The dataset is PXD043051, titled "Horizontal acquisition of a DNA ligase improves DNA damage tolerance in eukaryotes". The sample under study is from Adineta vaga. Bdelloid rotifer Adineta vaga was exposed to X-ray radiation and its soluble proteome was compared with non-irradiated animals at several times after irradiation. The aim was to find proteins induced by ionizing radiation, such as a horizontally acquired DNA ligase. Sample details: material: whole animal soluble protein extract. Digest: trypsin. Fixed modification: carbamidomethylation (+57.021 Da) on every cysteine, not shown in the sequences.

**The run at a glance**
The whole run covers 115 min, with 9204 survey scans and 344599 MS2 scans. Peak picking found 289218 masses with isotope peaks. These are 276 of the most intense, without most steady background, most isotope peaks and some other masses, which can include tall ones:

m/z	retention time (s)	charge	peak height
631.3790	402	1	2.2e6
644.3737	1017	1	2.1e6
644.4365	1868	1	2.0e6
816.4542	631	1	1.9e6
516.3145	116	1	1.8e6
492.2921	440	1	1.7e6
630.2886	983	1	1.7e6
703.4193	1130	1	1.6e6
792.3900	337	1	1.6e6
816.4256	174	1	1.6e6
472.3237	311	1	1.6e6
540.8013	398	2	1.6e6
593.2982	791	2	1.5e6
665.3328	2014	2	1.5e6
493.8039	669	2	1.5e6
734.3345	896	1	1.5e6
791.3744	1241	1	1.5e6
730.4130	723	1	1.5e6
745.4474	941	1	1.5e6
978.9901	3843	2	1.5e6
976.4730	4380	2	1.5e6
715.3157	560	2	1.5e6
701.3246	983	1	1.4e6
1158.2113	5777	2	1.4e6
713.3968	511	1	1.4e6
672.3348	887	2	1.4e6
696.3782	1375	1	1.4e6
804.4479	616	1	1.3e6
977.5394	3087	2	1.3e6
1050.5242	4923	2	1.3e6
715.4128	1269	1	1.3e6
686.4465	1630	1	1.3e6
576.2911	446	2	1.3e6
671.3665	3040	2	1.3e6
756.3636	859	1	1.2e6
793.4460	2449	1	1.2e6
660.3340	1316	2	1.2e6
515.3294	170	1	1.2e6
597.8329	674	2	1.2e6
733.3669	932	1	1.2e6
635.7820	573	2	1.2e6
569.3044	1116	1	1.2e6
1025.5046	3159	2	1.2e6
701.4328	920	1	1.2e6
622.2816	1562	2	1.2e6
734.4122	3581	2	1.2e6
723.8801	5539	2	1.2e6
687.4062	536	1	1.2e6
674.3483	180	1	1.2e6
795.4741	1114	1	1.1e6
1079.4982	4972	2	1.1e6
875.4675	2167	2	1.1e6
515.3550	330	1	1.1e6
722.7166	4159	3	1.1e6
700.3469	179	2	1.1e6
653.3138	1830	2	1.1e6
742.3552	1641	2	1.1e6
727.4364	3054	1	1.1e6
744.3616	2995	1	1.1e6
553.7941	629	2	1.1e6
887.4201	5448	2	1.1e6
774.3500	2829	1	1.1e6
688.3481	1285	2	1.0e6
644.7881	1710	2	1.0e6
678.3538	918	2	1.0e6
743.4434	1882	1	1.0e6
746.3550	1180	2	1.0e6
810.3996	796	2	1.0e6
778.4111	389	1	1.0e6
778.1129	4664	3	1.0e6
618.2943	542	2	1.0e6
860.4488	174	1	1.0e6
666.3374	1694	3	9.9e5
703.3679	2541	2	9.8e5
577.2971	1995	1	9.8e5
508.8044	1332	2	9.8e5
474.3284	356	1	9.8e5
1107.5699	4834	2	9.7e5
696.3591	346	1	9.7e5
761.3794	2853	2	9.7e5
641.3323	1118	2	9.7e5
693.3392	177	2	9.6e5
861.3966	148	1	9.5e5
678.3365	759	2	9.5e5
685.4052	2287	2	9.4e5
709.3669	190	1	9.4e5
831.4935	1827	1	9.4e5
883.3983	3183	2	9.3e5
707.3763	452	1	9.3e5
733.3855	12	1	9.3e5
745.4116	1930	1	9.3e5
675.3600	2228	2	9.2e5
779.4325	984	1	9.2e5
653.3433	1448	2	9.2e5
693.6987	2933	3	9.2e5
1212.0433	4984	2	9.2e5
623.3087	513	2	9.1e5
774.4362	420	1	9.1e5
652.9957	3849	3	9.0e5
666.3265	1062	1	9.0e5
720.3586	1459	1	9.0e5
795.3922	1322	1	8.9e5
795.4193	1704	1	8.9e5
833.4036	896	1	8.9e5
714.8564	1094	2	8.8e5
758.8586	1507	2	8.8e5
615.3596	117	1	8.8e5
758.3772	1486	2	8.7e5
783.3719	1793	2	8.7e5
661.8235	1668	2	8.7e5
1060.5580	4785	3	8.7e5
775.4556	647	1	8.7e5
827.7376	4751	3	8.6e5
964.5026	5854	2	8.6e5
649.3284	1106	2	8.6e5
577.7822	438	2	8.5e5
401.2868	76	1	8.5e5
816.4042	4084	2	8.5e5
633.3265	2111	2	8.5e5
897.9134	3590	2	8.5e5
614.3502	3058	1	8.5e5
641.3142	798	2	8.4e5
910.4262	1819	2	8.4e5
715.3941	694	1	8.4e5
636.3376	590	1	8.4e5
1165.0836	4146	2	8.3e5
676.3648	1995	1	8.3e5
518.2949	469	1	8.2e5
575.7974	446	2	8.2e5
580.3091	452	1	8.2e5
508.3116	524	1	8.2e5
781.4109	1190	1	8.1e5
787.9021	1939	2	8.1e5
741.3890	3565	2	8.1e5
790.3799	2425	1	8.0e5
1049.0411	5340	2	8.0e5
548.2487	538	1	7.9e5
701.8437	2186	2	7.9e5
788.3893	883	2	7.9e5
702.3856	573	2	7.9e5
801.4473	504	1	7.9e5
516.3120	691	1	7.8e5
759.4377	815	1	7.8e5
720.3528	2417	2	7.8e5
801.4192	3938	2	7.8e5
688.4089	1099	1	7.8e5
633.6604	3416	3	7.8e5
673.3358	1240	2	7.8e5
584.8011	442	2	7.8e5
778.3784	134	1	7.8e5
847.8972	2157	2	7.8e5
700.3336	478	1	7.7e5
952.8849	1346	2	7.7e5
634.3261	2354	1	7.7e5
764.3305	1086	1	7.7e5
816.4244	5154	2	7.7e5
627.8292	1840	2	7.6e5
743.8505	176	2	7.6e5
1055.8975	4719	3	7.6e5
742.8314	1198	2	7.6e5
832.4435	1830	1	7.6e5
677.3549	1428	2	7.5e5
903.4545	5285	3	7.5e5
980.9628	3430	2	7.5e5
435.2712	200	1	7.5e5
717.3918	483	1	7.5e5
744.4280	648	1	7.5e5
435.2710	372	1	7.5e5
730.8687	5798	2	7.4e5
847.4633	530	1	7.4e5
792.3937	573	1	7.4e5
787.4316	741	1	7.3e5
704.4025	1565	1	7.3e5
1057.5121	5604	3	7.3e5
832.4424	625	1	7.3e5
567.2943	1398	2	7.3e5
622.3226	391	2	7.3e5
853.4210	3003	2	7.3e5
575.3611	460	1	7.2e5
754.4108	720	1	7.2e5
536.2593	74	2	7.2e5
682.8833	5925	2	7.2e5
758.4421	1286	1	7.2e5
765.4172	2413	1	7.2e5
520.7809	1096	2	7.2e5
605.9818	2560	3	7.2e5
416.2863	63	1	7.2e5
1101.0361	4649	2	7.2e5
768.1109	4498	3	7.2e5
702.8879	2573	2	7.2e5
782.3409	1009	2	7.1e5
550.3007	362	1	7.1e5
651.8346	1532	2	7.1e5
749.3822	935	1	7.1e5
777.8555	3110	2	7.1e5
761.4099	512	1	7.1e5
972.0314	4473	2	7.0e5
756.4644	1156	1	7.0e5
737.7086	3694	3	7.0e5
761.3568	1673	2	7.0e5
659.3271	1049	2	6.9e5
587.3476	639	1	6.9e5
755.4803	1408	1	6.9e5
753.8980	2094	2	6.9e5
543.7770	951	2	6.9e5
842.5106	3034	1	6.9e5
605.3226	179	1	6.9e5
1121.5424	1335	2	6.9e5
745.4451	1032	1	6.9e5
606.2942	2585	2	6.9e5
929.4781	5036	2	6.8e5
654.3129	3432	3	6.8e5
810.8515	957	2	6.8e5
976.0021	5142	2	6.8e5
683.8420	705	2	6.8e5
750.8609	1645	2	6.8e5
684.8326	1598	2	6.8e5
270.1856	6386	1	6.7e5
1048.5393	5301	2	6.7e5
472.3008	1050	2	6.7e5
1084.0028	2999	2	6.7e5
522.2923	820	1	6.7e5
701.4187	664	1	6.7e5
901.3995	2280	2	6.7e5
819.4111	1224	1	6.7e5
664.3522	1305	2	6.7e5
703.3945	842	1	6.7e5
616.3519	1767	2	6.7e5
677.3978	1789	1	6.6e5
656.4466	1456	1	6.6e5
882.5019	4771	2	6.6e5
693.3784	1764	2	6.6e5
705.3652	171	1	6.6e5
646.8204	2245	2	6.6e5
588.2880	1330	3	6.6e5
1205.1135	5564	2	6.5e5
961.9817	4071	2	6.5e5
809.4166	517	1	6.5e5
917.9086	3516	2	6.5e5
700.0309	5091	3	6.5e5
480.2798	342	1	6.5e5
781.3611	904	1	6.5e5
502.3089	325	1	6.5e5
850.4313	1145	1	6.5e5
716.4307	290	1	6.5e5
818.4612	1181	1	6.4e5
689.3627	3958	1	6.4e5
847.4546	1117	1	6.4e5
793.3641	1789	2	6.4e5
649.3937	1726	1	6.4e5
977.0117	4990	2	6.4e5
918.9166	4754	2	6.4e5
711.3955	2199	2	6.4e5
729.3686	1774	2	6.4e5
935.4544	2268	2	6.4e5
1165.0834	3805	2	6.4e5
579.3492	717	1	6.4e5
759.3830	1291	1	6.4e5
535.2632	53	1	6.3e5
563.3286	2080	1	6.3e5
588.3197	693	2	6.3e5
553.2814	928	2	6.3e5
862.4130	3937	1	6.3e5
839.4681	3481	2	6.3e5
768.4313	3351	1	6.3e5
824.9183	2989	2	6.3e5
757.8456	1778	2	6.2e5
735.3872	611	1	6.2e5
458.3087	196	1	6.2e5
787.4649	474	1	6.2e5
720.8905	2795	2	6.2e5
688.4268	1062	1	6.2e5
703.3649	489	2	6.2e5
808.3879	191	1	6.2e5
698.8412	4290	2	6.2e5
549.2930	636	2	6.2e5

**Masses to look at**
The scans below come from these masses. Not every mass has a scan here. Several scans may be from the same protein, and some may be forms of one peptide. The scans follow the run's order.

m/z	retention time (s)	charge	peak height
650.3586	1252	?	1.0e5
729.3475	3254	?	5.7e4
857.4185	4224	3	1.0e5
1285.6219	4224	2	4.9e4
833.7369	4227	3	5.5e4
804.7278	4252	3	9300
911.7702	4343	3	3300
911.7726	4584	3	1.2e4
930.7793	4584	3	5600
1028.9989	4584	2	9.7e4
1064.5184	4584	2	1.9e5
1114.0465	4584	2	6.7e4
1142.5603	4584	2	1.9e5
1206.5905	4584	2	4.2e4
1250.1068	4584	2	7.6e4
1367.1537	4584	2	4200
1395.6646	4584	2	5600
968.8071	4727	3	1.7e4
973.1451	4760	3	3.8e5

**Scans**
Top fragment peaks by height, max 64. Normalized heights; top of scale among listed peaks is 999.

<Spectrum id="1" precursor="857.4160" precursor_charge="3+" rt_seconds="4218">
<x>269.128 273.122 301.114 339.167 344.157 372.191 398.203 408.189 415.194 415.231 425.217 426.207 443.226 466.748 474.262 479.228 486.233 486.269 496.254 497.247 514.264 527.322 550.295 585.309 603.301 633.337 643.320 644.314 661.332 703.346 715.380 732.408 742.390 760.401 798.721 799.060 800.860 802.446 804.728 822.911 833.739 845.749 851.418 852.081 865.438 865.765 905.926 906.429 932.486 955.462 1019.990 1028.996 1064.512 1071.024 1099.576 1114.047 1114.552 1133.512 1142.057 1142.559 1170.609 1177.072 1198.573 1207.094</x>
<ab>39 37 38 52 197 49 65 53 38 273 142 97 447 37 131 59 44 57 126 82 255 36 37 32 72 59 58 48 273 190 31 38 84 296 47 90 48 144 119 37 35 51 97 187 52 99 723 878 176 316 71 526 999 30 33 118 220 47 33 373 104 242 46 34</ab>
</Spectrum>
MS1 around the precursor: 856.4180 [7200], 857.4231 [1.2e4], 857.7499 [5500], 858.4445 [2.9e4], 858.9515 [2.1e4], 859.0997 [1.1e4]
Peptide call: ASQGVAFVPISGWHGDNMIEPTEK [probable]
From: Elongation factor 1-alpha (EDS130_LOCUS36439, A0A815LK59, Adineta ricciae)
Explained peaks: 269.128: b(3)-H2O | 273.122: int SQG | 344.157: b(4) | 372.191: int SQGV | 415.231: a(5) | 425.217: b(5)-H2O | 443.226: b(5) | 474.262: y(4) | 486.269: a(6) | 496.254: b(6)-H2O | 514.264: b(6) | 603.301: y(5) | 633.337: a(7) | 643.320: b(7)-H2O | 661.332: b(7) | 732.408: a(8) | 742.390: b(8)-H2O | 760.401: b(8) | 800.860: y(14)^2 | 804.728: y(22)^3 | 833.739: y(23)^3 | 851.418: p-H2O^3 | 905.926: y(16)^2 | 906.429: y(16)^2 iso1 | 955.462: y(17)^2 | 1019.990: y(18)-H2O^2 | 1028.996: y(18)^2 | 1064.512: y(19)^2 | 1114.047: y(20)^2 | 1114.552: y(20)^2 iso1 | 1133.512: y(10) | 1142.559: y(21)^2

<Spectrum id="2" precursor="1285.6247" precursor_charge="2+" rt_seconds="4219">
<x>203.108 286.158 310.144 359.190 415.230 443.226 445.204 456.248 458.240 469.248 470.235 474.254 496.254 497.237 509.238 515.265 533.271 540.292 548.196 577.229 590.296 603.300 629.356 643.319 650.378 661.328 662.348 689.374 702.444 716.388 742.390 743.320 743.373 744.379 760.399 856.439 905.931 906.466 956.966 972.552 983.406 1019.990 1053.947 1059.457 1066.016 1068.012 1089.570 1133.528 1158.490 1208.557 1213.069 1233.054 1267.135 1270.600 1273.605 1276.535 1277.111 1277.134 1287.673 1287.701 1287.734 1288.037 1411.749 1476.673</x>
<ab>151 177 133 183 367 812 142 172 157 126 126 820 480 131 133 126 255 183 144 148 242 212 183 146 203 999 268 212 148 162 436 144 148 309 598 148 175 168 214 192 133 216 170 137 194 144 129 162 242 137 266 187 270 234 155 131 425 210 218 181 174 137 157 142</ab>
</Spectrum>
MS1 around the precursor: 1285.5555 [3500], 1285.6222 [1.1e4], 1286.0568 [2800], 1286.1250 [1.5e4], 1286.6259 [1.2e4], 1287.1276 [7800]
The same neutral mass as scan 1, at another charge and at about the same time. Shared peaks include that scan's b(5), b(7), b(8), y(4), y(5), y(10) and y(16)^2.
Peptide call: ASQGVAFVPISGWHGDNMIEPTEK [probable]
From: Elongation factor 1-alpha (EDS130_LOCUS36439, A0A815LK59, Adineta ricciae)
Explained peaks: 359.190: y(3)-H2O | 415.230: a(5) | 443.226: b(5) | 456.248: y(4)-H2O | 474.254: y(4) | 496.254: b(6)-H2O | 497.237: b(6)-NH3 | 603.300: y(5) | 643.319: b(7)-H2O | 661.328: b(7) | 716.388: y(6) | 742.390: b(8)-H2O | 743.373: b(8)-NH3 | 760.399: b(8) | 905.931: y(16)^2 | 1019.990: y(18)-H2O^2 | 1059.457: y(9)-NH3 | 1133.528: y(10) | 1277.111: p-NH3^2

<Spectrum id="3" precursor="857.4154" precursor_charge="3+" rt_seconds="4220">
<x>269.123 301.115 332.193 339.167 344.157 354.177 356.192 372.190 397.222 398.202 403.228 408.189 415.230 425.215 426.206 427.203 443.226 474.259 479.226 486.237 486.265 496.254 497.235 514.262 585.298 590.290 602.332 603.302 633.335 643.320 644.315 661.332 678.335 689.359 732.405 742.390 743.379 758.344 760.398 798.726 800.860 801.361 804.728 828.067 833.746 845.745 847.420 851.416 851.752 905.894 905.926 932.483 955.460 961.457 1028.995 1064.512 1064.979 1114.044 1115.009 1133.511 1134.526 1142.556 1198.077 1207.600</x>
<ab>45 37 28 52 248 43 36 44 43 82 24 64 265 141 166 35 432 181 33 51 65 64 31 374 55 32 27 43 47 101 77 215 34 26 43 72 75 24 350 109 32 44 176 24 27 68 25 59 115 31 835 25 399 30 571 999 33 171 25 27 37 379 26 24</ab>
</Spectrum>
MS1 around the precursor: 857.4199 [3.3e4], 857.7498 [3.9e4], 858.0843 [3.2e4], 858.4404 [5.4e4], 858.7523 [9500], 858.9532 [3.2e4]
Same precursor as scan 1 and at about the same time. Recurring here: that scan's y(14)^2, y(16)^2, y(17)^2, y(18)^2, y(19)^2, y(20)^2, y(21)^2 and y(22)^3.
Peptide call: ASQGVAFVPISGWHGDNMIEPTEK [secure]
From: Elongation factor 1-alpha (EDS130_LOCUS36439, A0A815LK59, Adineta ricciae)
Explained peaks: 269.123: b(3)-H2O | 344.157: b(4) | 356.192: int QGVA | 372.190: int SQGV | 415.230: a(5) | 425.215: b(5)-H2O | 443.226: b(5) | 474.259: y(4) | 486.265: a(6) | 496.254: b(6)-H2O | 497.235: b(6)-NH3 | 514.262: b(6) | 603.302: y(5) | 633.335: a(7) | 643.320: b(7)-H2O | 661.332: b(7) | 678.335: int PISGWH | 732.405: a(8) | 742.390: b(8)-H2O | 743.379: b(8)-NH3 | 760.398: b(8) | 800.860: y(14)^2 | 801.361: y(14)^2 iso1 | 804.728: y(22)^3 | 847.420: y(7) | 851.416: p-H2O^3 | 851.752: p-H2O^3 iso1 | 905.926: y(16)^2 | 955.460: y(17)^2 | 961.457: y(8) | 1028.995: y(18)^2 | 1064.512: y(19)^2 | 1114.044: y(20)^2 | 1133.511: y(10) | 1142.556: y(21)^2 | 1198.077: y(22)-NH3^2

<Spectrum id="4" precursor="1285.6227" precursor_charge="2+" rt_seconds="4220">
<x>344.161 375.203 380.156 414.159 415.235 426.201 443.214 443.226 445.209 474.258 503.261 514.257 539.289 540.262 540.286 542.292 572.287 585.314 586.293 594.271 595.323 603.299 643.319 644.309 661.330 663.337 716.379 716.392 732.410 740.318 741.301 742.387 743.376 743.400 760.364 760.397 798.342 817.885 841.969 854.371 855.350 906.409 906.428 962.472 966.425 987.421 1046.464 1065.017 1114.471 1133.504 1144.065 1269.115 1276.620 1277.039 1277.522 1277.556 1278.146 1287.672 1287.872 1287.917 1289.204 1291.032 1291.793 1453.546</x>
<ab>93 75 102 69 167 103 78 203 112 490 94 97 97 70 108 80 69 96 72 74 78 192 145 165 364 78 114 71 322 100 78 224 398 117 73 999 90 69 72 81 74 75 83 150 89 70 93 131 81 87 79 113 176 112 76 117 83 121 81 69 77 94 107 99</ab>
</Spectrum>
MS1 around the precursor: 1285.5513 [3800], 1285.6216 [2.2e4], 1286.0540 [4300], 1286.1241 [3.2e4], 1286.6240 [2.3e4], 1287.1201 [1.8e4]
The same precursor as scan 2 and at about the same time. Shared peaks include that scan's b(5), b(7), b(8), y(4), y(5), y(6) and y(10).
Peptide call: ASQGVAFVPISGWHGDNMIEPTEK [probable]
From: Elongation factor 1-alpha (EDS130_LOCUS36439, A0A815LK59, Adineta ricciae)
Explained peaks: 344.161: b(4) | 375.203: int GVAF | 415.235: int AFVP | 426.201: b(5)-NH3 | 443.226: b(5) | 474.258: y(4) | 514.257: b(6) | 603.299: y(5) | 643.319: b(7)-H2O | 644.309: b(7)-NH3 | 661.330: b(7) | 716.379: y(6) | 742.387: b(8)-H2O | 743.376: b(8)-NH3 | 760.397: b(8) | 1133.504: y(10) | 1276.620: p-H2O^2

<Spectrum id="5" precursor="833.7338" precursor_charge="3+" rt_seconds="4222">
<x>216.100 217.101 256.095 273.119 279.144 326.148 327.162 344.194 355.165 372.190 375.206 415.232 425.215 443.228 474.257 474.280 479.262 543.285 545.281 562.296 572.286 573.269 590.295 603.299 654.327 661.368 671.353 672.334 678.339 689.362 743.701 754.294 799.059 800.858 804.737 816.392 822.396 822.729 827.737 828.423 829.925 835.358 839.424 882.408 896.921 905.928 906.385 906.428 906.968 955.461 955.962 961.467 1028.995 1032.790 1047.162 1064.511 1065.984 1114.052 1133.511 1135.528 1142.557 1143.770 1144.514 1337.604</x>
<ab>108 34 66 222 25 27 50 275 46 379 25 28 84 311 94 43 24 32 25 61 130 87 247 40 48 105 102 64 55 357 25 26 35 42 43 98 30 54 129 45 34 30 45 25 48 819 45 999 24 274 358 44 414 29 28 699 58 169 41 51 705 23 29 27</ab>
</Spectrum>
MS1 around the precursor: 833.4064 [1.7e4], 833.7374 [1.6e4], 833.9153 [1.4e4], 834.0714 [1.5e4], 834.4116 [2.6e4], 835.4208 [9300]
Compared with scan 3, the neutral mass is about 71.04 Da lighter. Shared peaks include that scan's y(10), y(14)^2, y(16)^2, y(17)^2, y(18)^2, y(19)^2, y(20)^2 and y(21)^2. Moved by the same mass: that scan's b(4) to 273.119 (b(3) here), b(5) to 372.190 (b(4) here), b(6) to 443.228 (b(5) here), b(7) to 590.295 (b(6) here), b(8) to 689.362 (b(7) here).
Peptide call: SQGVAFVPISGWHGDNMIEPTEK [secure]
From: Elongation factor 1-alpha (EDS130_LOCUS36439, A0A815LK59, Adineta ricciae)
Explained peaks: 216.100: b(2) | 256.095: b(3)-NH3 | 273.119: b(3) | 344.194: a(4) | 355.165: b(4)-NH3 | 372.190: b(4) | 375.206: int GVAF | 415.232: a(5) | 425.215: b(5)-H2O | 443.228: b(5) | 474.257: y(4) | 562.296: a(6) | 572.286: b(6)-H2O | 573.269: b(6)-NH3 | 590.295: b(6) | 603.299: y(5) | 661.368: a(7) | 671.353: b(7)-H2O | 672.334: b(7)-NH3 | 678.339: int PISGWH | 689.362: b(7) | 800.858: y(14)^2 | 827.737: p-H2O^3 | 896.921: y(16)-H2O^2 | 905.928: y(16)^2 | 906.428: y(16)^2 iso1 | 955.461: y(17)^2 | 955.962: y(17)^2 iso1 | 961.467: y(8) | 1028.995: y(18)^2 | 1064.511: y(19)^2 | 1114.052: y(20)^2 | 1133.511: y(10) | 1142.557: y(21)^2

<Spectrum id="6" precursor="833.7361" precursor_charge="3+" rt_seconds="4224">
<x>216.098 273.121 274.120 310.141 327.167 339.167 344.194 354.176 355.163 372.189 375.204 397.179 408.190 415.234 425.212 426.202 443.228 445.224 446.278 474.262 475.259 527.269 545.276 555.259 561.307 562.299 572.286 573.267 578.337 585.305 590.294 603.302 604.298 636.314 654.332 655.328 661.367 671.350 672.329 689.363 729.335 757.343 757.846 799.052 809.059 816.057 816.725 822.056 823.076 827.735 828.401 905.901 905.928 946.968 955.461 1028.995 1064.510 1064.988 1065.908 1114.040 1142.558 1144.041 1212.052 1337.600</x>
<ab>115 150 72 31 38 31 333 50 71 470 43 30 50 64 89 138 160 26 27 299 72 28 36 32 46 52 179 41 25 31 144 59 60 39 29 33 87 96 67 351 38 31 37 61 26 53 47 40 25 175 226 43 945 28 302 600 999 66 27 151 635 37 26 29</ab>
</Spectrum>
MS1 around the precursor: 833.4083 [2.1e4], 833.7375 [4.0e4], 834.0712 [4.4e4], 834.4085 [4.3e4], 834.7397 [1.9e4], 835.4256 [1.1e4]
The same precursor as scan 5 and at about the same time. Recurring here: that scan's y(4), y(5), y(16)^2, y(17)^2, y(18)^2, y(19)^2, y(20)^2 and y(21)^2.
Peptide call: SQGVAFVPISGWHGDNMIEPTEK [probable]
From: Elongation factor 1-alpha (EDS130_LOCUS36439, A0A815LK59, Adineta ricciae)
Explained peaks: 216.098: b(2) | 273.121: b(3) | 344.194: a(4) | 354.176: b(4)-H2O | 355.163: b(4)-NH3 | 372.189: b(4) | 375.204: int GVAF | 415.234: a(5) | 425.212: b(5)-H2O | 426.202: b(5)-NH3 | 443.228: b(5) | 474.262: y(4) | 562.299: a(6) | 572.286: b(6)-H2O | 573.267: b(6)-NH3 | 590.294: b(6) | 603.302: y(5) | 661.367: a(7) | 671.350: b(7)-H2O | 689.363: b(7) | 757.343: y(13)^2 | 757.846: y(13)^2 iso1 | 827.735: p-H2O^3 | 905.928: y(16)^2 | 955.461: y(17)^2 | 1028.995: y(18)^2 | 1064.510: y(19)^2 | 1114.040: y(20)^2 | 1142.558: y(21)^2

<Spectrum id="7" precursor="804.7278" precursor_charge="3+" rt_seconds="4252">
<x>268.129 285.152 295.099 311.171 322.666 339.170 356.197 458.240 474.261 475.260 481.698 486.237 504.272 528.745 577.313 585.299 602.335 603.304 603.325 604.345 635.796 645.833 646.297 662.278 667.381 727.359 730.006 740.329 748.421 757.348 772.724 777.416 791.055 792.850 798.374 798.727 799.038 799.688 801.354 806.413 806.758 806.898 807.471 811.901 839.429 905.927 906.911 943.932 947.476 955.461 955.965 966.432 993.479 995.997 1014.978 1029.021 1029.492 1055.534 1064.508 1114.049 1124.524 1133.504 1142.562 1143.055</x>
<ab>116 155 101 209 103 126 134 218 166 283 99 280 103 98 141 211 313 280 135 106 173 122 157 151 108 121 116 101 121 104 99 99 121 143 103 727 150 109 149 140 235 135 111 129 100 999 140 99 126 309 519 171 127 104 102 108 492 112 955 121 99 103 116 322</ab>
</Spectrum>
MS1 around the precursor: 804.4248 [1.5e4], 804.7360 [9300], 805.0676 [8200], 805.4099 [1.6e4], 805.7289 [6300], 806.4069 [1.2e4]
Compared with scan 5, this peptide measures about 87.02 Da lighter. The peaks in common include scan 5's y(4), y(5), y(10), y(16)^2, y(17)^2, y(19)^2, y(20)^2 and y(21)^2. Shifted by that mass, divided by the ion's charge: that scan's b(7) to 602.335 (b(6) here), y(14)^2 to 757.348 (y(13)^2 here).
Peptide call: QGVAFVPISGWHGDNMIEPTEK [secure]
From: Elongation factor 1-alpha (EDS130_LOCUS36439, A0A815LK59, Adineta ricciae)
Explained peaks: 268.129: b(3)-NH3 | 285.152: b(3) | 339.170: b(4)-NH3 | 356.197: b(4) | 474.261: y(4) | 486.237: b(5)-NH3 | 585.299: b(6)-NH3 | 602.335: b(6) | 603.304: y(5) | 635.796: y(11)^2 | 757.348: y(13)^2 | 798.727: p-H2O^3 | 799.038: p-NH3^3 | 905.927: y(16)^2 | 955.461: y(17)^2 | 955.965: y(17)^2 iso1 | 1064.508: y(19)^2 | 1114.049: y(20)^2 | 1124.524: b(21)-H2O^2 | 1133.504: y(10) | 1142.562: y(21)^2

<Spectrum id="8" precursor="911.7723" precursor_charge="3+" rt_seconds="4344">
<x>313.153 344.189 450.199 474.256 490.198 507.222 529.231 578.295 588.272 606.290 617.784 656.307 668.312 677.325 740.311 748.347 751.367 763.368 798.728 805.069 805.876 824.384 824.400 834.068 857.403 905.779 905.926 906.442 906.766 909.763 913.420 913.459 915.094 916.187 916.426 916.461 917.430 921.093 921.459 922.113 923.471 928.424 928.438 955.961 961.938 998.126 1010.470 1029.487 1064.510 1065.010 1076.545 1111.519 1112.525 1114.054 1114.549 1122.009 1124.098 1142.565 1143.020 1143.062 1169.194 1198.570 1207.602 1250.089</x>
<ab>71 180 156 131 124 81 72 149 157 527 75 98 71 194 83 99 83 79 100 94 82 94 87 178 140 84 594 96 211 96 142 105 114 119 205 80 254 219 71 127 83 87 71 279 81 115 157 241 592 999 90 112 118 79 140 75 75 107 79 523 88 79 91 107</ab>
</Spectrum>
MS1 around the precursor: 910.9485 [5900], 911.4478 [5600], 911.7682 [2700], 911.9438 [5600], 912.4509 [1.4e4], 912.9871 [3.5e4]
Compared with scan 2, this peptide measures about 163.06 Da heavier. Shared peaks include scan 2's y(4) and y(16)^2. Shifted by that mass: scan 2's b(5) to 606.290 (b(6) here), b(7) to 824.400 (b(8) here), b(8) to 923.471 (b(9) here).
Peptide call: YASQGVAFVPISGWHGDNMIEPTEK [probable]
From: Elongation factor 1-alpha (EDS130_LOCUS36439, A0A815LK59, Adineta ricciae)
Explained peaks: 450.199: b(4) | 474.256: y(4) | 490.198: b(5)-NH3 | 507.222: b(5) | 578.295: a(6) | 588.272: b(6)-H2O | 606.290: b(6) | 677.325: b(7) | 748.347: y(13)-H2O^2 | 824.400: b(8) | 857.403: y(15)^2 | 905.779: p-H2O^3 | 905.926: y(16)^2 | 906.442: b(9)-NH3 | 923.471: b(9) | 1064.510: y(19)^2 | 1065.010: y(19)^2 iso1 | 1114.054: y(20)^2 | 1114.549: y(20)^2 iso1 | 1122.009: b(21)-NH3^2 | 1142.565: y(21)^2 | 1250.089: y(23)^2

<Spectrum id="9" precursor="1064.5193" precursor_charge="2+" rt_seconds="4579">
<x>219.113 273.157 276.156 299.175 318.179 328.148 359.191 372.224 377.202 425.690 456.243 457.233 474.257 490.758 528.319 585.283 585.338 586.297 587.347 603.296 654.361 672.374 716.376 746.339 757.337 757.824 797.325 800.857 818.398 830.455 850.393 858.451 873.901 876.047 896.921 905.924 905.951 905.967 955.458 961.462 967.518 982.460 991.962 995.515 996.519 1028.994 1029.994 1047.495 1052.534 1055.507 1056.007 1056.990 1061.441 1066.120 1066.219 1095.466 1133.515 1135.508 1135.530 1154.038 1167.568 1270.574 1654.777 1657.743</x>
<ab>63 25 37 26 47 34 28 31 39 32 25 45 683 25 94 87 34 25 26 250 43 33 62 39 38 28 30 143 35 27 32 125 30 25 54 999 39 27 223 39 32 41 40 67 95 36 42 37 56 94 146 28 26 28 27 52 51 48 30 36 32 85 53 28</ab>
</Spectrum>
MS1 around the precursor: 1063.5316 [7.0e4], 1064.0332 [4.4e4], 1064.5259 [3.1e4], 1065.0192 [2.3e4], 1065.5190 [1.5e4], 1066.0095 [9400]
Against scan 7, this peptide measures about 284.14 Da lighter. Recurring here: scan 7's y(4), y(5), y(10), y(13)^2, y(16)^2 and y(17)^2.
Peptide call: AFVPISGWHGDNMIEPTEK [secure]
From: Elongation factor 1-alpha (EDS130_LOCUS36439, A0A815LK59, Adineta ricciae)
Explained peaks: 219.113: b(2) | 276.156: y(2) | 318.179: b(3) | 328.148: int EPT | 359.191: y(3)-H2O | 377.202: y(3) | 456.243: y(4)-H2O | 457.233: y(4)-NH3 | 474.257: y(4) | 528.319: b(5) | 585.283: y(5)-H2O | 603.296: y(5) | 654.361: b(7)-H2O | 672.374: b(7) | 716.376: y(6) | 757.337: y(13)^2 | 800.857: y(14)^2 | 830.455: a(8) | 858.451: b(8) | 896.921: y(16)-H2O^2 | 905.924: y(16)^2 | 955.458: y(17)^2 | 961.462: y(8) | 967.518: a(9) | 982.460: b(18)-H2O^2 | 995.515: b(9) | 1028.994: y(18)^2 | 1052.534: b(10) | 1055.507: p-H2O^2 | 1056.007: p-NH3^2 | 1133.515: y(10) | 1167.568: b(11) | 1270.574: y(11) | 1654.777: b(15)

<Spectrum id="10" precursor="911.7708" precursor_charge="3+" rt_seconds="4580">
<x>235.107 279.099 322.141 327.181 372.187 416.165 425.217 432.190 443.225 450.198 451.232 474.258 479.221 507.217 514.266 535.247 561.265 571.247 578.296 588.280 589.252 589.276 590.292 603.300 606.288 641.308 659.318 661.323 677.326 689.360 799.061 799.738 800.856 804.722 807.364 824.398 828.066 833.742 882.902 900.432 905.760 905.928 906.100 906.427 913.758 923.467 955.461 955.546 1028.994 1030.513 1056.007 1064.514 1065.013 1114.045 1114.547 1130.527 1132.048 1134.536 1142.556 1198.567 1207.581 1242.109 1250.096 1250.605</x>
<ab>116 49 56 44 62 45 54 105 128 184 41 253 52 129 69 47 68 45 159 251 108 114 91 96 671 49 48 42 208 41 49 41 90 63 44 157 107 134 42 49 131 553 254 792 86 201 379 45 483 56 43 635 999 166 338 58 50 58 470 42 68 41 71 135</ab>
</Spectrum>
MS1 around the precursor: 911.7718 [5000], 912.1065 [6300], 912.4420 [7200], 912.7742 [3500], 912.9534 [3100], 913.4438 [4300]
The same precursor as scan 8, but 4 min later. Shared peaks include scan 8's b(8), b(9), y(4), y(16)^2, y(19)^2, y(20)^2, y(21)^2 and y(23)^2.
Peptide call: YASQGVAFVPISGWHGDNMIEPTEK [probable]
From: Elongation factor 1-alpha (EDS130_LOCUS36439, A0A815LK59, Adineta ricciae)
Explained peaks: 235.107: b(2) | 322.141: b(3) | 372.187: int SQGV | 432.190: b(4)-H2O | 450.198: b(4) | 474.258: y(4) | 479.221: a(5) | 507.217: b(5) | 578.296: a(6) | 588.280: b(6)-H2O | 603.300: y(5) | 606.288: b(6) | 659.318: b(7)-H2O | 677.326: b(7) | 800.856: y(14)^2 | 804.722: y(22)^3 | 807.364: b(8)-NH3 | 824.398: b(8) | 833.742: y(23)^3 | 905.760: p-H2O^3 | 905.928: y(16)^2 | 906.100: p-NH3^3 | 906.427: b(9)-NH3 | 923.467: b(9) | 955.461: y(17)^2 | 1028.994: y(18)^2 | 1056.007: y(19)-NH3^2 | 1064.514: y(19)^2 | 1065.013: y(19)^2 iso1 | 1114.045: y(20)^2 | 1114.547: y(20)^2 iso1 | 1130.527: b(21)^2 | 1142.556: y(21)^2 | 1250.096: y(23)^2 | 1250.605: y(23)^2 iso1

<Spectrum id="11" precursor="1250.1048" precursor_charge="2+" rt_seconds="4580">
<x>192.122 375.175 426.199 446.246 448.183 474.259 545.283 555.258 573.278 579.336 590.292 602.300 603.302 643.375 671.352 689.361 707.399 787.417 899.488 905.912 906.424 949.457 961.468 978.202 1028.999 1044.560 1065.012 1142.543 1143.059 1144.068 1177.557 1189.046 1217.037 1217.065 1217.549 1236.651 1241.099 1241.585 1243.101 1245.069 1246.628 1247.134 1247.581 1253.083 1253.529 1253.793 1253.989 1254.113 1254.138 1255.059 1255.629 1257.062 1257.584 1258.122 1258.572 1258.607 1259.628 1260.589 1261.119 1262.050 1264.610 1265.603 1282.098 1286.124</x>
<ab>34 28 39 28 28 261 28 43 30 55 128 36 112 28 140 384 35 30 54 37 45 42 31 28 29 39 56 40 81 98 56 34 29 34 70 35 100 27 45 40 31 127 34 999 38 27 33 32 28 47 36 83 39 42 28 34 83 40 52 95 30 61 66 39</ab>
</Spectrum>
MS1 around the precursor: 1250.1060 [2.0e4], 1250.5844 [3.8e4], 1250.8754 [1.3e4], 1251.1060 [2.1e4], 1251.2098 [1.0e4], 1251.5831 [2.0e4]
The same neutral mass as scan 6, at another charge, but 6 min later. The peaks in common include that scan's b(6), b(7), y(4), y(5), y(16)^2, y(18)^2 and y(21)^2.
Peptide call: SQGVAFVPISGWHGDNMIEPTEK [uncertain]
From: Elongation factor 1-alpha (EDS130_LOCUS36439, A0A815LK59, Adineta ricciae), if the peptide is right
Explained peaks: 426.199: b(5)-NH3 | 474.259: y(4) | 590.292: b(6) | 603.302: y(5) | 671.352: b(7)-H2O | 689.361: b(7) | 899.488: b(9) | 905.912: y(16)^2 | 961.468: y(8) | 1028.999: y(18)^2 | 1142.543: y(21)^2 | 1241.099: p-H2O^2 | 1241.585: p-NH3^2 | 1253.529: y(11)-NH3

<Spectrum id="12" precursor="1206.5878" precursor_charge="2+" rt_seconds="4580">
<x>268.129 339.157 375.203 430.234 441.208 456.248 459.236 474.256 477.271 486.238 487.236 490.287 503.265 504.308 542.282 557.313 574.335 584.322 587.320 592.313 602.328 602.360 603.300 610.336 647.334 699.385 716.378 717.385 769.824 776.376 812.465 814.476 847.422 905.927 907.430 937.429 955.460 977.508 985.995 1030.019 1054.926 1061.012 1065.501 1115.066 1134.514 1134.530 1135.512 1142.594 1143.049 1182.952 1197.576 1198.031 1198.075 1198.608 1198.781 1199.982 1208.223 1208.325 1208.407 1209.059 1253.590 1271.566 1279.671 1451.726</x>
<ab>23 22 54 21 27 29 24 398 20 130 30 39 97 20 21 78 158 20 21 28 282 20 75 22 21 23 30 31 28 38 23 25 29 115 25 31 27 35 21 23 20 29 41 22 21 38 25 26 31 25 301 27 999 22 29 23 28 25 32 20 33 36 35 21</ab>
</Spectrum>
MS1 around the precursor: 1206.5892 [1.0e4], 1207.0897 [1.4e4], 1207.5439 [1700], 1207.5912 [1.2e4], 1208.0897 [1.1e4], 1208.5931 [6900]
The same neutral mass as scan 7, in a different charge state, but 5 min later. The peaks in common include scan 7's b(6), y(4), y(5), y(16)^2 and y(17)^2.
Peptide call: QGVAFVPISGWHGDNMIEPTEK [secure]
From: Elongation factor 1-alpha (EDS130_LOCUS36439, A0A815LK59, Adineta ricciae)
Explained peaks: 268.129: b(3)-NH3 | 375.203: int GVAF | 456.248: y(4)-H2O | 474.256: y(4) | 486.238: b(5)-NH3 | 503.265: b(5) | 574.335: a(6) | 584.322: b(6)-H2O | 602.328: b(6) | 603.300: y(5) | 699.385: b(7) | 716.378: y(6) | 812.465: b(8) | 847.422: y(7) | 905.927: y(16)^2 | 955.460: y(17)^2 | 1142.594: b(11) | 1197.576: p-H2O^2 | 1198.075: p-NH3^2 | 1279.671: b(12) | 1451.726: b(14)

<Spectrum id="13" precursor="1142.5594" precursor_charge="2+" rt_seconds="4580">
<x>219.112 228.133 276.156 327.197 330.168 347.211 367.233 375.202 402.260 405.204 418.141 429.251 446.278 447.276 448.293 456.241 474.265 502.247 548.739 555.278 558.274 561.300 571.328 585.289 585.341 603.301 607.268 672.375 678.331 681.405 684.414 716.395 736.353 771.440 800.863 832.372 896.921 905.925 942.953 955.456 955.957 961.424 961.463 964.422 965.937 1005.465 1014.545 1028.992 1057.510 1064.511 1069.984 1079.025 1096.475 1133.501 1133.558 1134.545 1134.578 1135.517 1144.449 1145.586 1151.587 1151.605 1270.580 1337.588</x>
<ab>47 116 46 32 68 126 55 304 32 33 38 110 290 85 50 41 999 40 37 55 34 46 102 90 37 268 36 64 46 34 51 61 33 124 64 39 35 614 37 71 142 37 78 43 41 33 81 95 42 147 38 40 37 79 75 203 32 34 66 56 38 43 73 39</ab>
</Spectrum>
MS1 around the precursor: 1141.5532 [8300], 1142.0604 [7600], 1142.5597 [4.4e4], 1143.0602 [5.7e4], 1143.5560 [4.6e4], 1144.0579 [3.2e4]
Against scan 12, this peptide measures about 128.06 Da lighter. The two peak together, so the shorter may have broken off the longer in the ion source. The peaks in common include scan 12's y(5), y(6) and y(17)^2. Moved by the same mass: that scan's b(5) to 375.202 (b(4) here), b(6) to 474.265 (b(5) here), b(7) to 571.328 (b(6) here), b(8) to 684.414 (b(7) here), b(11) to 1014.545 (b(10) here).
Peptide call: GVAFVPISGWHGDNMIEPTEK [secure]
From: Elongation factor 1-alpha (EDS130_LOCUS36439, A0A815LK59, Adineta ricciae)
Explained peaks: 219.112: int AF | 228.133: b(3) | 276.156: y(2) | 375.202: b(4) | 418.141: int GDNM | 446.278: a(5) | 456.241: y(4)-H2O | 474.265: b(5) | 571.328: b(6) | 585.289: y(5)-H2O | 603.301: y(5) | 678.331: int PISGWH | 684.414: b(7) | 716.395: y(6) | 771.440: b(8) | 800.863: y(14)^2 | 896.921: b(17)-H2O^2 | 905.925: b(17)^2 | 955.456: y(17)^2 | 955.957: y(17)^2 iso1 | 961.463: y(8) | 1014.545: b(10) | 1028.992: y(18)^2 | 1064.511: y(19)^2 | 1133.501: y(10) | 1133.558: p-H2O^2 | 1151.605: b(11) | 1270.580: y(11)

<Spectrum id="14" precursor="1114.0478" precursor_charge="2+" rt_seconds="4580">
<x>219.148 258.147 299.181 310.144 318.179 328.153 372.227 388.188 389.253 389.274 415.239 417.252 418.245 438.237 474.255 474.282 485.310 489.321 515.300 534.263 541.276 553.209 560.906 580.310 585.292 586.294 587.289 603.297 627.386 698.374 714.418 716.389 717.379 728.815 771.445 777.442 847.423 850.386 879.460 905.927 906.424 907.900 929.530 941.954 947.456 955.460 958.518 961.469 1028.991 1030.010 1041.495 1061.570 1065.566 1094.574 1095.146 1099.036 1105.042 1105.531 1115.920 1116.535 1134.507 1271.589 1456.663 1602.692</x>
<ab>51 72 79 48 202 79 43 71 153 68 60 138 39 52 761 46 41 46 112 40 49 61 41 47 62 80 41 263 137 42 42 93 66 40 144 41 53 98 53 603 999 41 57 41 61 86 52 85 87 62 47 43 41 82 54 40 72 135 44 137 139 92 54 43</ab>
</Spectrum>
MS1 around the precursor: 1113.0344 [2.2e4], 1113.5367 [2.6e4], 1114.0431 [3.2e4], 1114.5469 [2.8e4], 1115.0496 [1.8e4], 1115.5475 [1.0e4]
Against scan 13, the neutral mass is about 57.02 Da lighter. The two peak together, so the shorter may have broken off the longer in the ion source. The peaks in common include scan 13's y(5), y(6), y(8), y(17)^2 and y(18)^2. Shifted by that mass: scan 13's b(4) to 318.179 (b(3) here), b(5) to 417.252 (b(4) here), b(7) to 627.386 (b(6) here), b(8) to 714.418 (b(7) here), b(11) to 1094.574 (b(10) here).
Peptide call: VAFVPISGWHGDNMIEPTEK [secure]
From: Elongation factor 1-alpha (EDS130_LOCUS36439, A0A815LK59, Adineta ricciae)
Explained peaks: 258.147: y(2)-H2O | 318.179: b(3) | 328.153: int EPT | 389.253: a(4) | 417.252: b(4) | 474.255: y(4) | 541.276: int PISGW | 585.292: y(5)-H2O | 603.297: y(5) | 627.386: b(6) | 698.374: y(6)-H2O | 714.418: b(7) | 716.389: y(6) | 771.445: b(8) | 847.423: y(7) | 905.927: y(16)^2 | 906.424: y(16)^2 iso1 | 955.460: y(17)^2 | 961.469: y(8) | 1028.991: y(18)^2 | 1094.574: b(10) | 1105.042: p-H2O^2 | 1105.531: p-NH3^2 | 1456.663: y(12)

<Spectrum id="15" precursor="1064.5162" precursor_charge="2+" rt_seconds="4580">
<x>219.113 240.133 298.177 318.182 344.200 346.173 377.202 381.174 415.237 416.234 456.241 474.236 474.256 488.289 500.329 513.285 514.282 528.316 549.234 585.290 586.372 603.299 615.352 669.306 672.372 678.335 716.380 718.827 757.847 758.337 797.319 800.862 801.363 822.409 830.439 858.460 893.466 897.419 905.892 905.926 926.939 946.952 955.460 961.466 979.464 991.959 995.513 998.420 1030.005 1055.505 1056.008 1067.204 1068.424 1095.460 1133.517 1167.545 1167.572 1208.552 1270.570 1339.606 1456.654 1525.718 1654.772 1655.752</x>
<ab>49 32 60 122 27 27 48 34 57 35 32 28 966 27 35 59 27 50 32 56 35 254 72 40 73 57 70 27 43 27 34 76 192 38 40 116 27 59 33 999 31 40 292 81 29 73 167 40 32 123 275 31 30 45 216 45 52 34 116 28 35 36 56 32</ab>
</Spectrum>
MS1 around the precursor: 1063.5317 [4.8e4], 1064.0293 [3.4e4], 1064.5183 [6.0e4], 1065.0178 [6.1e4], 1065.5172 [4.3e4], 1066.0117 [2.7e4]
Same precursor as scan 9 and at about the same time. The peaks in common include that scan's y(5), y(6), y(8), y(10), y(11), y(14)^2, y(16)^2 and y(17)^2.
Peptide call: AFVPISGWHGDNMIEPTEK [secure]
From: Elongation factor 1-alpha (EDS130_LOCUS36439, A0A815LK59, Adineta ricciae)
Explained peaks: 219.113: b(2) | 298.177: int PIS | 318.182: b(3) | 344.200: int FVP | 377.202: y(3) | 415.237: b(4) | 456.241: y(4)-H2O | 474.256: y(4) | 528.316: b(5) | 585.290: y(5)-H2O | 603.299: y(5) | 615.352: b(6) | 672.372: b(7) | 678.335: int PISGWH | 716.380: y(6) | 800.862: y(14)^2 | 858.460: b(8) | 897.419: y(16)-NH3^2 | 905.926: y(16)^2 | 926.939: b(17)^2 | 946.952: y(17)-NH3^2 | 955.460: y(17)^2 | 961.466: y(8) | 995.513: b(9) | 1055.505: p-H2O^2 | 1056.008: p-NH3^2 | 1133.517: y(10) | 1270.570: y(11) | 1456.654: y(12) | 1525.718: b(14) | 1654.772: b(15)

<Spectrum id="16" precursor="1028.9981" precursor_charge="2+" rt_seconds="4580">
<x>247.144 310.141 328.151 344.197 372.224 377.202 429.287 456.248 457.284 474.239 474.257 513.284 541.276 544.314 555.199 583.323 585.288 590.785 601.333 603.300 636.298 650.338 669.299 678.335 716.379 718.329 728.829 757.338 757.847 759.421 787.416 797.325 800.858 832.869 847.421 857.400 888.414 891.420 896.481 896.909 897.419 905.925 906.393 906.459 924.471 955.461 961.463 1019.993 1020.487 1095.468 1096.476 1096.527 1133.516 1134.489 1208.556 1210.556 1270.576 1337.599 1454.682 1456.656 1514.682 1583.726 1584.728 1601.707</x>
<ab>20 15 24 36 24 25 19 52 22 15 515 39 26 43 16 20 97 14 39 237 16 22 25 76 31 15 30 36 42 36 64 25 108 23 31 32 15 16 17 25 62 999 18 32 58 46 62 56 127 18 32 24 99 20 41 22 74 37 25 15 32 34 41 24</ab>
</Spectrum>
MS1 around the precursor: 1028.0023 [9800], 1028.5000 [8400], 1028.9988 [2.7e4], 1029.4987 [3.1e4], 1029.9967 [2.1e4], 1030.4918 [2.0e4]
Compared with scan 15, this peptide measures about 71.04 Da lighter. The two peak together, so the shorter may have broken off the longer in the ion source. The peaks in common include that scan's y(6), y(8), y(10), y(11), y(12), y(14)^2, y(16)^2 and y(17)^2. Shifted by that mass: that scan's b(3) to 247.144 (b(2) here), b(4) to 344.197 (b(3) here), b(5) to 457.284 (b(4) here), b(6) to 544.314 (b(5) here), b(7) to 601.333 (b(6) here).
Peptide call: FVPISGWHGDNMIEPTEK [secure]
From: Elongation factor 1-alpha (EDS130_LOCUS36439, A0A815LK59, Adineta ricciae)
Explained peaks: 247.144: b(2) | 310.141: int EPT-H2O | 328.151: int EPT | 344.197: b(3) | 377.202: y(3) | 429.287: a(4) | 456.248: y(4)-H2O | 457.284: b(4) | 474.257: y(4) | 541.276: int PISGW | 544.314: b(5) | 583.323: b(6)-H2O | 585.288: y(5)-H2O | 601.333: b(6) | 603.300: y(5) | 678.335: int PISGWH | 716.379: y(6) | 728.829: y(12)^2 | 757.338: y(13)^2 | 759.421: a(7) | 787.416: b(7) | 800.858: y(14)^2 | 847.421: y(7) | 857.400: y(15)^2 | 891.420: b(16)^2 | 896.481: a(8) | 896.909: y(16)-H2O^2 | 897.419: y(16)-NH3^2 | 905.925: y(16)^2 | 906.459: b(8)-H2O | 924.471: b(8) | 955.461: y(17)^2 | 961.463: y(8) | 1019.993: p-H2O^2 | 1020.487: p-NH3^2 | 1096.527: b(10) | 1133.516: y(10) | 1210.556: b(11) | 1270.576: y(11) | 1454.682: b(13) | 1456.656: y(12) | 1583.726: b(14) | 1584.728: b(14) iso1

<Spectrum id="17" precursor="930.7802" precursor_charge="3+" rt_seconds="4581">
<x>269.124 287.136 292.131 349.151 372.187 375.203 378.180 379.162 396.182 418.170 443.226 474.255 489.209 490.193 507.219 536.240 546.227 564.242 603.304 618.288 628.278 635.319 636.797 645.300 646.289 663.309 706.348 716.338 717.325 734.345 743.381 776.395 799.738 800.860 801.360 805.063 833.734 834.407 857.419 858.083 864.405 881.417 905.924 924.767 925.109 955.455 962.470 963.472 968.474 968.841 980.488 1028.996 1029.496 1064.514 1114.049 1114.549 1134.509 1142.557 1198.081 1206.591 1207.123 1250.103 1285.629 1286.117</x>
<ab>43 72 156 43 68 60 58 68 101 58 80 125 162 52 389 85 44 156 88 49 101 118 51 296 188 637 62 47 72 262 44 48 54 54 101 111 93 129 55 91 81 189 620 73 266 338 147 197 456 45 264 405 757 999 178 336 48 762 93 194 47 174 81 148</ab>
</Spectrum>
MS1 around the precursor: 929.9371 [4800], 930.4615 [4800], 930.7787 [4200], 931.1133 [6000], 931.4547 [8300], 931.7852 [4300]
Compared with scan 8, this peptide measures about 57.02 Da heavier. Shared peaks include scan 8's y(4), y(16)^2, y(19)^2, y(20)^2, y(21)^2 and y(23)^2. Shifted by that mass: that scan's b(4) to 507.219 (b(5) here), b(5) to 564.242 (b(6) here), b(6) to 663.309 (b(7) here), b(7) to 734.345 (b(8) here), b(8) to 881.417 (b(9) here).
Peptide call: GYASQGVAFVPISGWHGDNMIEPTEK [probable]
From: Elongation factor 1-alpha (EDS130_LOCUS36439, A0A815LK59, Adineta ricciae)
Explained peaks: 269.124: int ASQ-H2O | 287.136: int ASQ | 292.131: b(3) | 372.187: int SQGV | 375.203: int GVAF | 379.162: b(4) | 474.255: y(4) | 489.209: b(5)-H2O | 490.193: b(5)-NH3 | 507.219: b(5) | 546.227: b(6)-H2O | 564.242: b(6) | 603.304: y(5) | 635.319: a(7) | 645.300: b(7)-H2O | 646.289: b(7)-NH3 | 663.309: b(7) | 706.348: a(8) | 716.338: b(8)-H2O | 717.325: b(8)-NH3 | 734.345: b(8) | 800.860: y(14)^2 | 801.360: y(14)^2 iso1 | 833.734: y(23)^3 | 857.419: y(24)^3 | 881.417: b(9) | 905.924: y(16)^2 | 924.767: p-H2O^3 | 925.109: p-NH3^3 | 955.455: y(17)^2 | 962.470: b(10)-H2O | 963.472: b(10)-NH3 | 980.488: b(10) | 1028.996: y(18)^2 | 1029.496: y(18)^2 iso1 | 1064.514: y(19)^2 | 1114.049: y(20)^2 | 1114.549: y(20)^2 iso1 | 1142.557: y(21)^2 | 1198.081: y(22)-NH3^2 | 1206.591: y(22)^2 | 1250.103: y(23)^2 | 1285.629: y(24)^2

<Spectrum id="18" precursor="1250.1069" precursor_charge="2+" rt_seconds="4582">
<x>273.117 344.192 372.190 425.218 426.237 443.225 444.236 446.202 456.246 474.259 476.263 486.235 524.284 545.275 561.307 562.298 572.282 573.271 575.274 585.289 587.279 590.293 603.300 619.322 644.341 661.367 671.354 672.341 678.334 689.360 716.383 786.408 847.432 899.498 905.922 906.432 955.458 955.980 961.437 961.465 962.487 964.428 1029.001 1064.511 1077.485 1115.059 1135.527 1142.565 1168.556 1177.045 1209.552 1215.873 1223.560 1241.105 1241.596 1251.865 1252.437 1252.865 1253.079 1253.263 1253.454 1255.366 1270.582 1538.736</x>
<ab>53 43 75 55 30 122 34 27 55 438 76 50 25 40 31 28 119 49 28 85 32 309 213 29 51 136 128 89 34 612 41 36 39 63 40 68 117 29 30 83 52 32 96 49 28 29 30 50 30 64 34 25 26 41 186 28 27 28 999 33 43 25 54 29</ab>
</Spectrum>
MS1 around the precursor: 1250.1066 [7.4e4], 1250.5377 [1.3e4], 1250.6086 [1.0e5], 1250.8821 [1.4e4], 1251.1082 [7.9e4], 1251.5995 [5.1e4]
Same neutral mass as scan 6, at another charge, but 6 min later. Recurring here: that scan's b(7), y(4), y(5), y(16)^2, y(17)^2, y(18)^2, y(19)^2 and y(21)^2.
Peptide call: SQGVAFVPISGWHGDNMIEPTEK [secure]
From: Elongation factor 1-alpha (EDS130_LOCUS36439, A0A815LK59, Adineta ricciae)
Explained peaks: 273.117: b(3) | 344.192: a(4) | 372.190: b(4) | 425.218: b(5)-H2O | 443.225: b(5) | 456.246: y(4)-H2O | 474.259: y(4) | 562.298: a(6) | 572.282: b(6)-H2O | 573.271: b(6)-NH3 | 585.289: y(5)-H2O | 590.293: b(6) | 603.300: y(5) | 661.367: a(7) | 671.354: b(7)-H2O | 672.341: b(7)-NH3 | 678.334: int PISGWH | 689.360: b(7) | 716.383: y(6) | 786.408: b(8) | 847.432: y(7) | 899.498: b(9) | 905.922: y(16)^2 | 955.458: y(17)^2 | 961.465: y(8) | 1029.001: y(18)^2 | 1064.511: y(19)^2 | 1142.565: y(21)^2 | 1168.556: b(22)-NH3^2 | 1177.045: b(22)^2 | 1241.105: p-H2O^2 | 1241.596: p-NH3^2 | 1270.582: y(11) | 1538.736: b(15)

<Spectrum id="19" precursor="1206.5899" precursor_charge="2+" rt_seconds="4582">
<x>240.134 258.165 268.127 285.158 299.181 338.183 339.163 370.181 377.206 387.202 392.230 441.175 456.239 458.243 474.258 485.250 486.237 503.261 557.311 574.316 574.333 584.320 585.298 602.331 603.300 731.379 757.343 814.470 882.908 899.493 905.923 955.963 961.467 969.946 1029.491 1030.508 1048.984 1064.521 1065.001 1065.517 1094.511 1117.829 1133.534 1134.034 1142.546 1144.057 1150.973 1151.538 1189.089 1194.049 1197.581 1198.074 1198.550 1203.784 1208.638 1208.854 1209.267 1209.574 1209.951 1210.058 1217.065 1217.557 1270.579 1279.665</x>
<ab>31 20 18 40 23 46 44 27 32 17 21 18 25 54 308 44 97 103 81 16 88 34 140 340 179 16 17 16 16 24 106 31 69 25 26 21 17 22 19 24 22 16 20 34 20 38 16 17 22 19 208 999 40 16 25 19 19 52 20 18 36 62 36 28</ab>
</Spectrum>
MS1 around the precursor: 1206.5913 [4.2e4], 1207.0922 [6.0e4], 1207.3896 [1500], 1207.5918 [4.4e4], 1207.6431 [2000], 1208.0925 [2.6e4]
The same neutral mass as scan 7, in a different charge state, but 6 min later. The peaks in common include scan 7's b(3), b(6), y(4), y(5), y(13)^2, y(16)^2, y(19)^2 and y(21)^2.
Peptide call: QGVAFVPISGWHGDNMIEPTEK [secure]
From: Elongation factor 1-alpha (EDS130_LOCUS36439, A0A815LK59, Adineta ricciae)
Explained peaks: 268.127: b(3)-NH3 | 285.158: b(3) | 338.183: b(4)-H2O | 339.163: b(4)-NH3 | 377.206: y(3) | 456.239: y(4)-H2O | 474.258: y(4) | 485.250: b(5)-H2O | 486.237: b(5)-NH3 | 503.261: b(5) | 574.333: a(6) | 584.320: b(6)-H2O | 585.298: b(6)-NH3 | 602.331: b(6) | 603.300: y(5) | 757.343: y(13)^2 | 899.493: b(9) | 905.923: y(16)^2 | 961.467: y(8) | 969.946: b(18)^2 | 1064.521: y(19)^2 | 1133.534: y(10) | 1134.034: y(21)-NH3^2 | 1142.546: y(21)^2 | 1197.581: p-H2O^2 | 1198.074: p-NH3^2 | 1270.579: y(11) | 1279.665: b(12)

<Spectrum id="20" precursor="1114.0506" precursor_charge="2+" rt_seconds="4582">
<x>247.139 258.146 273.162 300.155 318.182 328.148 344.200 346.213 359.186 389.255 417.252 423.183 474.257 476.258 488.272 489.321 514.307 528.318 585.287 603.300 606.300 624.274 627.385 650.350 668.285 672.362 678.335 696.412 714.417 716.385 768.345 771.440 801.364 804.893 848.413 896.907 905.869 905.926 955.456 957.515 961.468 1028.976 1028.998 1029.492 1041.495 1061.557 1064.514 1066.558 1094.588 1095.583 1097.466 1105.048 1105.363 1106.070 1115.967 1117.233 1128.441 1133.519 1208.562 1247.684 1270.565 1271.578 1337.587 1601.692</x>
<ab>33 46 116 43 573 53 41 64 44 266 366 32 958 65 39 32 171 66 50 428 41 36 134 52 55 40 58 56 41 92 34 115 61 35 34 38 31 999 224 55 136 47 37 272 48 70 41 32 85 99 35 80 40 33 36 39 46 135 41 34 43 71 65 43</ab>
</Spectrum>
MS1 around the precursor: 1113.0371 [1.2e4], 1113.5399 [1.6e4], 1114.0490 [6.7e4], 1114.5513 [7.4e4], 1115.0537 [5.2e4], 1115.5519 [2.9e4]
Same precursor as scan 14 and at about the same time. The peaks in common include scan 14's b(10), y(4), y(5), y(6), y(8), y(16)^2, y(17)^2 and y(18)^2.
Peptide call: VAFVPISGWHGDNMIEPTEK [secure]
From: Elongation factor 1-alpha (EDS130_LOCUS36439, A0A815LK59, Adineta ricciae)
Explained peaks: 258.146: y(2)-H2O | 318.182: b(3) | 344.200: int FVP | 389.255: a(4) | 417.252: b(4) | 474.257: y(4) | 514.307: b(5) | 585.287: y(5)-H2O | 603.300: y(5) | 627.385: b(6) | 678.335: int PISGWH | 696.412: b(7)-H2O | 714.417: b(7) | 716.385: y(6) | 771.440: b(8) | 905.926: y(16)^2 | 955.456: y(17)^2 | 957.515: b(9) | 961.468: y(8) | 1028.998: y(18)^2 | 1064.514: y(19)^2 | 1094.588: b(10) | 1095.583: b(10) iso1 | 1105.048: p-H2O^2 | 1133.519: y(10) | 1270.565: y(11)

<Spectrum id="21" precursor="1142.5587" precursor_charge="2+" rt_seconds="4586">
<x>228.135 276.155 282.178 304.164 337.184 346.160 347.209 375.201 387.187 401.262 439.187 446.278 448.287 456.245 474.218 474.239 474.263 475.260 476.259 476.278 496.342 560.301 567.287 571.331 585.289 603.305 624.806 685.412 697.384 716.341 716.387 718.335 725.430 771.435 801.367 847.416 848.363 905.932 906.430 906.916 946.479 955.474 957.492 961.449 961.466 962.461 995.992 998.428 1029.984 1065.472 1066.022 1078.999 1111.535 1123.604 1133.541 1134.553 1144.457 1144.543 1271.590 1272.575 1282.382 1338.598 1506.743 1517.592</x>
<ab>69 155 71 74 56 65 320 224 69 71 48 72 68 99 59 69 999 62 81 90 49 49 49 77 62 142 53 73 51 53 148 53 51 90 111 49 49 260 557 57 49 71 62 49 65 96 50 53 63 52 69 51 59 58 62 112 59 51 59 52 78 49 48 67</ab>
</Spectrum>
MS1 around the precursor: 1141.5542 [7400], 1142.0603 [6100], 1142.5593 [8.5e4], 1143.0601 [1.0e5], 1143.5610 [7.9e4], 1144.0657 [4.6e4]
The same precursor as scan 13 and at about the same time. Recurring here: scan 13's b(6), b(8), b(17)^2, y(2), y(5), y(6), y(8) and y(17)^2.
Peptide call: GVAFVPISGWHGDNMIEPTEK [secure]
From: Elongation factor 1-alpha (EDS130_LOCUS36439, A0A815LK59, Adineta ricciae)
Explained peaks: 228.135: b(3) | 276.155: y(2) | 347.209: a(4) | 375.201: b(4) | 446.278: a(5) | 456.245: y(4)-H2O | 474.263: b(5) | 567.287: b(11)-H2O^2 | 571.331: b(6) | 585.289: y(5)-H2O | 603.305: y(5) | 716.387: y(6) | 771.435: b(8) | 847.416: y(7) | 905.932: b(17)^2 | 906.430: b(17)^2 iso1 | 955.474: y(17)^2 | 961.466: y(8) | 995.992: b(19)-H2O^2 | 1133.541: p-H2O^2

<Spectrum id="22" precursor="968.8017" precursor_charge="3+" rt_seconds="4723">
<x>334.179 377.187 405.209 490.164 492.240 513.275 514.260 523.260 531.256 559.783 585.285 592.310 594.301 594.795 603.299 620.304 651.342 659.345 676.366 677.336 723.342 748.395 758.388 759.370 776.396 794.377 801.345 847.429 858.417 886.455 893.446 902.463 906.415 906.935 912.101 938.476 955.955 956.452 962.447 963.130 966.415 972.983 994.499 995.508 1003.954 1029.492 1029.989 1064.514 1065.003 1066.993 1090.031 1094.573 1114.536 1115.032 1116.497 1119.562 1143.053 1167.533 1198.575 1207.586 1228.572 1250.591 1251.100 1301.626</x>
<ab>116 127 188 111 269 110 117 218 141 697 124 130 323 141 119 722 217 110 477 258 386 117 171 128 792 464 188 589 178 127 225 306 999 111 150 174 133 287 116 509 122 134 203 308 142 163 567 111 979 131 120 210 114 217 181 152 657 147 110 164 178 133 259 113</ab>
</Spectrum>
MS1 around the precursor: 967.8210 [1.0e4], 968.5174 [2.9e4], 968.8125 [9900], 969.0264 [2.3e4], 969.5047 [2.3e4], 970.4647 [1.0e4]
Peptide call: IGYASQGVAFVPISGWHGDN[Deamidated]MIEPTEK [probable]
From: Elongation factor 1-alpha (EDS130_LOCUS36439, A0A815LK59, Adineta ricciae)
Explained peaks: 334.179: b(3) | 405.209: b(4) | 492.240: b(5) | 585.285: y(5)-H2O | 592.310: a(6) | 603.299: y(5) | 620.304: b(6) | 677.336: b(7) | 748.395: a(8) | 758.388: b(8)-H2O | 759.370: b(8)-NH3 | 776.396: b(8) | 801.345: y(14)^2 | 847.429: b(9) | 906.415: y(16)^2 | 912.101: y(25)^3 | 955.955: y(17)^2 | 956.452: y(17)^2 iso1 | 962.447: y(8) | 963.130: p-NH3^3 | 994.499: b(10) | 1029.492: b(20)^2 | 1065.003: y(19)^2 | 1114.536: y(20)^2 | 1115.032: y(20)^2 iso1 | 1116.497: y(10)-H2O | 1143.053: y(21)^2 | 1198.575: y(22)-NH3^2 | 1250.591: y(23)^2 | 1251.100: y(23)^2 iso1

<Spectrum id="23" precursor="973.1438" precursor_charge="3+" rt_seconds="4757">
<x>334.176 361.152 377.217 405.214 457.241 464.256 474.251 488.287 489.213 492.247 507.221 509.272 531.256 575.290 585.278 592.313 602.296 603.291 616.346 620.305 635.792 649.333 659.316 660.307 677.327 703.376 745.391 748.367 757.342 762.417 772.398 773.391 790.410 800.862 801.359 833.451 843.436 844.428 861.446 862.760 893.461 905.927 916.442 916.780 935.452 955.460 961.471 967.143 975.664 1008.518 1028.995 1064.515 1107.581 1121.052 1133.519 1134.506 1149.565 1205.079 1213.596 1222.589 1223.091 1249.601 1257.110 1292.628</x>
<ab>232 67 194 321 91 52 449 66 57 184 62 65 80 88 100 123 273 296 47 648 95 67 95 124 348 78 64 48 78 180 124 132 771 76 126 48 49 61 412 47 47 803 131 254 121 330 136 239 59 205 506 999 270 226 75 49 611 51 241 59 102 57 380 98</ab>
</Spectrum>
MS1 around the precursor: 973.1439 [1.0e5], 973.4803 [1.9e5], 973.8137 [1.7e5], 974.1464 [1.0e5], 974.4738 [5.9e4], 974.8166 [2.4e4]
Peptide call: no peptide assigned

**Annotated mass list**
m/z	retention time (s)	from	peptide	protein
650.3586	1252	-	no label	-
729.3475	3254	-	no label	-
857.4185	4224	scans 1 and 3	ASQGVAFVPISGWHGDNMIEPTEK	Elongation factor 1-alpha (A0A815LK59)
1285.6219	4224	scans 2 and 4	ASQGVAFVPISGWHGDNMIEPTEK	Elongation factor 1-alpha (A0A815LK59)
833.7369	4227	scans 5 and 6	SQGVAFVPISGWHGDNMIEPTEK	Elongation factor 1-alpha (A0A815LK59)
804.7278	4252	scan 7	QGVAFVPISGWHGDNMIEPTEK	Elongation factor 1-alpha (A0A815LK59)
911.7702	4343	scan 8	YASQGVAFVPISGWHGDNMIEPTEK	Elongation factor 1-alpha (A0A815LK59)
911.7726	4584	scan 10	YASQGVAFVPISGWHGDNMIEPTEK	Elongation factor 1-alpha (A0A815LK59)
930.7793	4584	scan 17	GYASQGVAFVPISGWHGDNMIEPTEK	Elongation factor 1-alpha (A0A815LK59)
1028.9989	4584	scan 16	FVPISGWHGDNMIEPTEK	Elongation factor 1-alpha (A0A815LK59)
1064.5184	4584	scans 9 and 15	AFVPISGWHGDNMIEPTEK	Elongation factor 1-alpha (A0A815LK59)
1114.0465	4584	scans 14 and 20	VAFVPISGWHGDNMIEPTEK	Elongation factor 1-alpha (A0A815LK59)
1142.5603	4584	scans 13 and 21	GVAFVPISGWHGDNMIEPTEK	Elongation factor 1-alpha (A0A815LK59)
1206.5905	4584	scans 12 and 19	QGVAFVPISGWHGDNMIEPTEK	Elongation factor 1-alpha (A0A815LK59)
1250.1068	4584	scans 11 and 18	SQGVAFVPISGWHGDNMIEPTEK	Elongation factor 1-alpha (A0A815LK59)
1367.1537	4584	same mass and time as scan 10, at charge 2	YASQGVAFVPISGWHGDNMIEPTEK	Elongation factor 1-alpha (A0A815LK59)
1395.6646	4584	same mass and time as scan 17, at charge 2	GYASQGVAFVPISGWHGDNMIEPTEK	Elongation factor 1-alpha (A0A815LK59)
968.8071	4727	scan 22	IGYASQGVAFVPISGWHGDN[Deamidated]MIEPTEK	Elongation factor 1-alpha (A0A815LK59)
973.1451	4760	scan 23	no label	-

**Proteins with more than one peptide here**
- Scans 1, 2, 3, 4, 5, 6, 7, 8, 9, 10, 12, 13, 14, 15, 16, 17, 18, 19, 20, 21 and 22: 10 peptides of Elongation factor 1-alpha (EDS130_LOCUS36439, A0A815LK59, Adineta ricciae). These scans cover residues 181-207 of its 464 residues. Scan 11 may belong here too.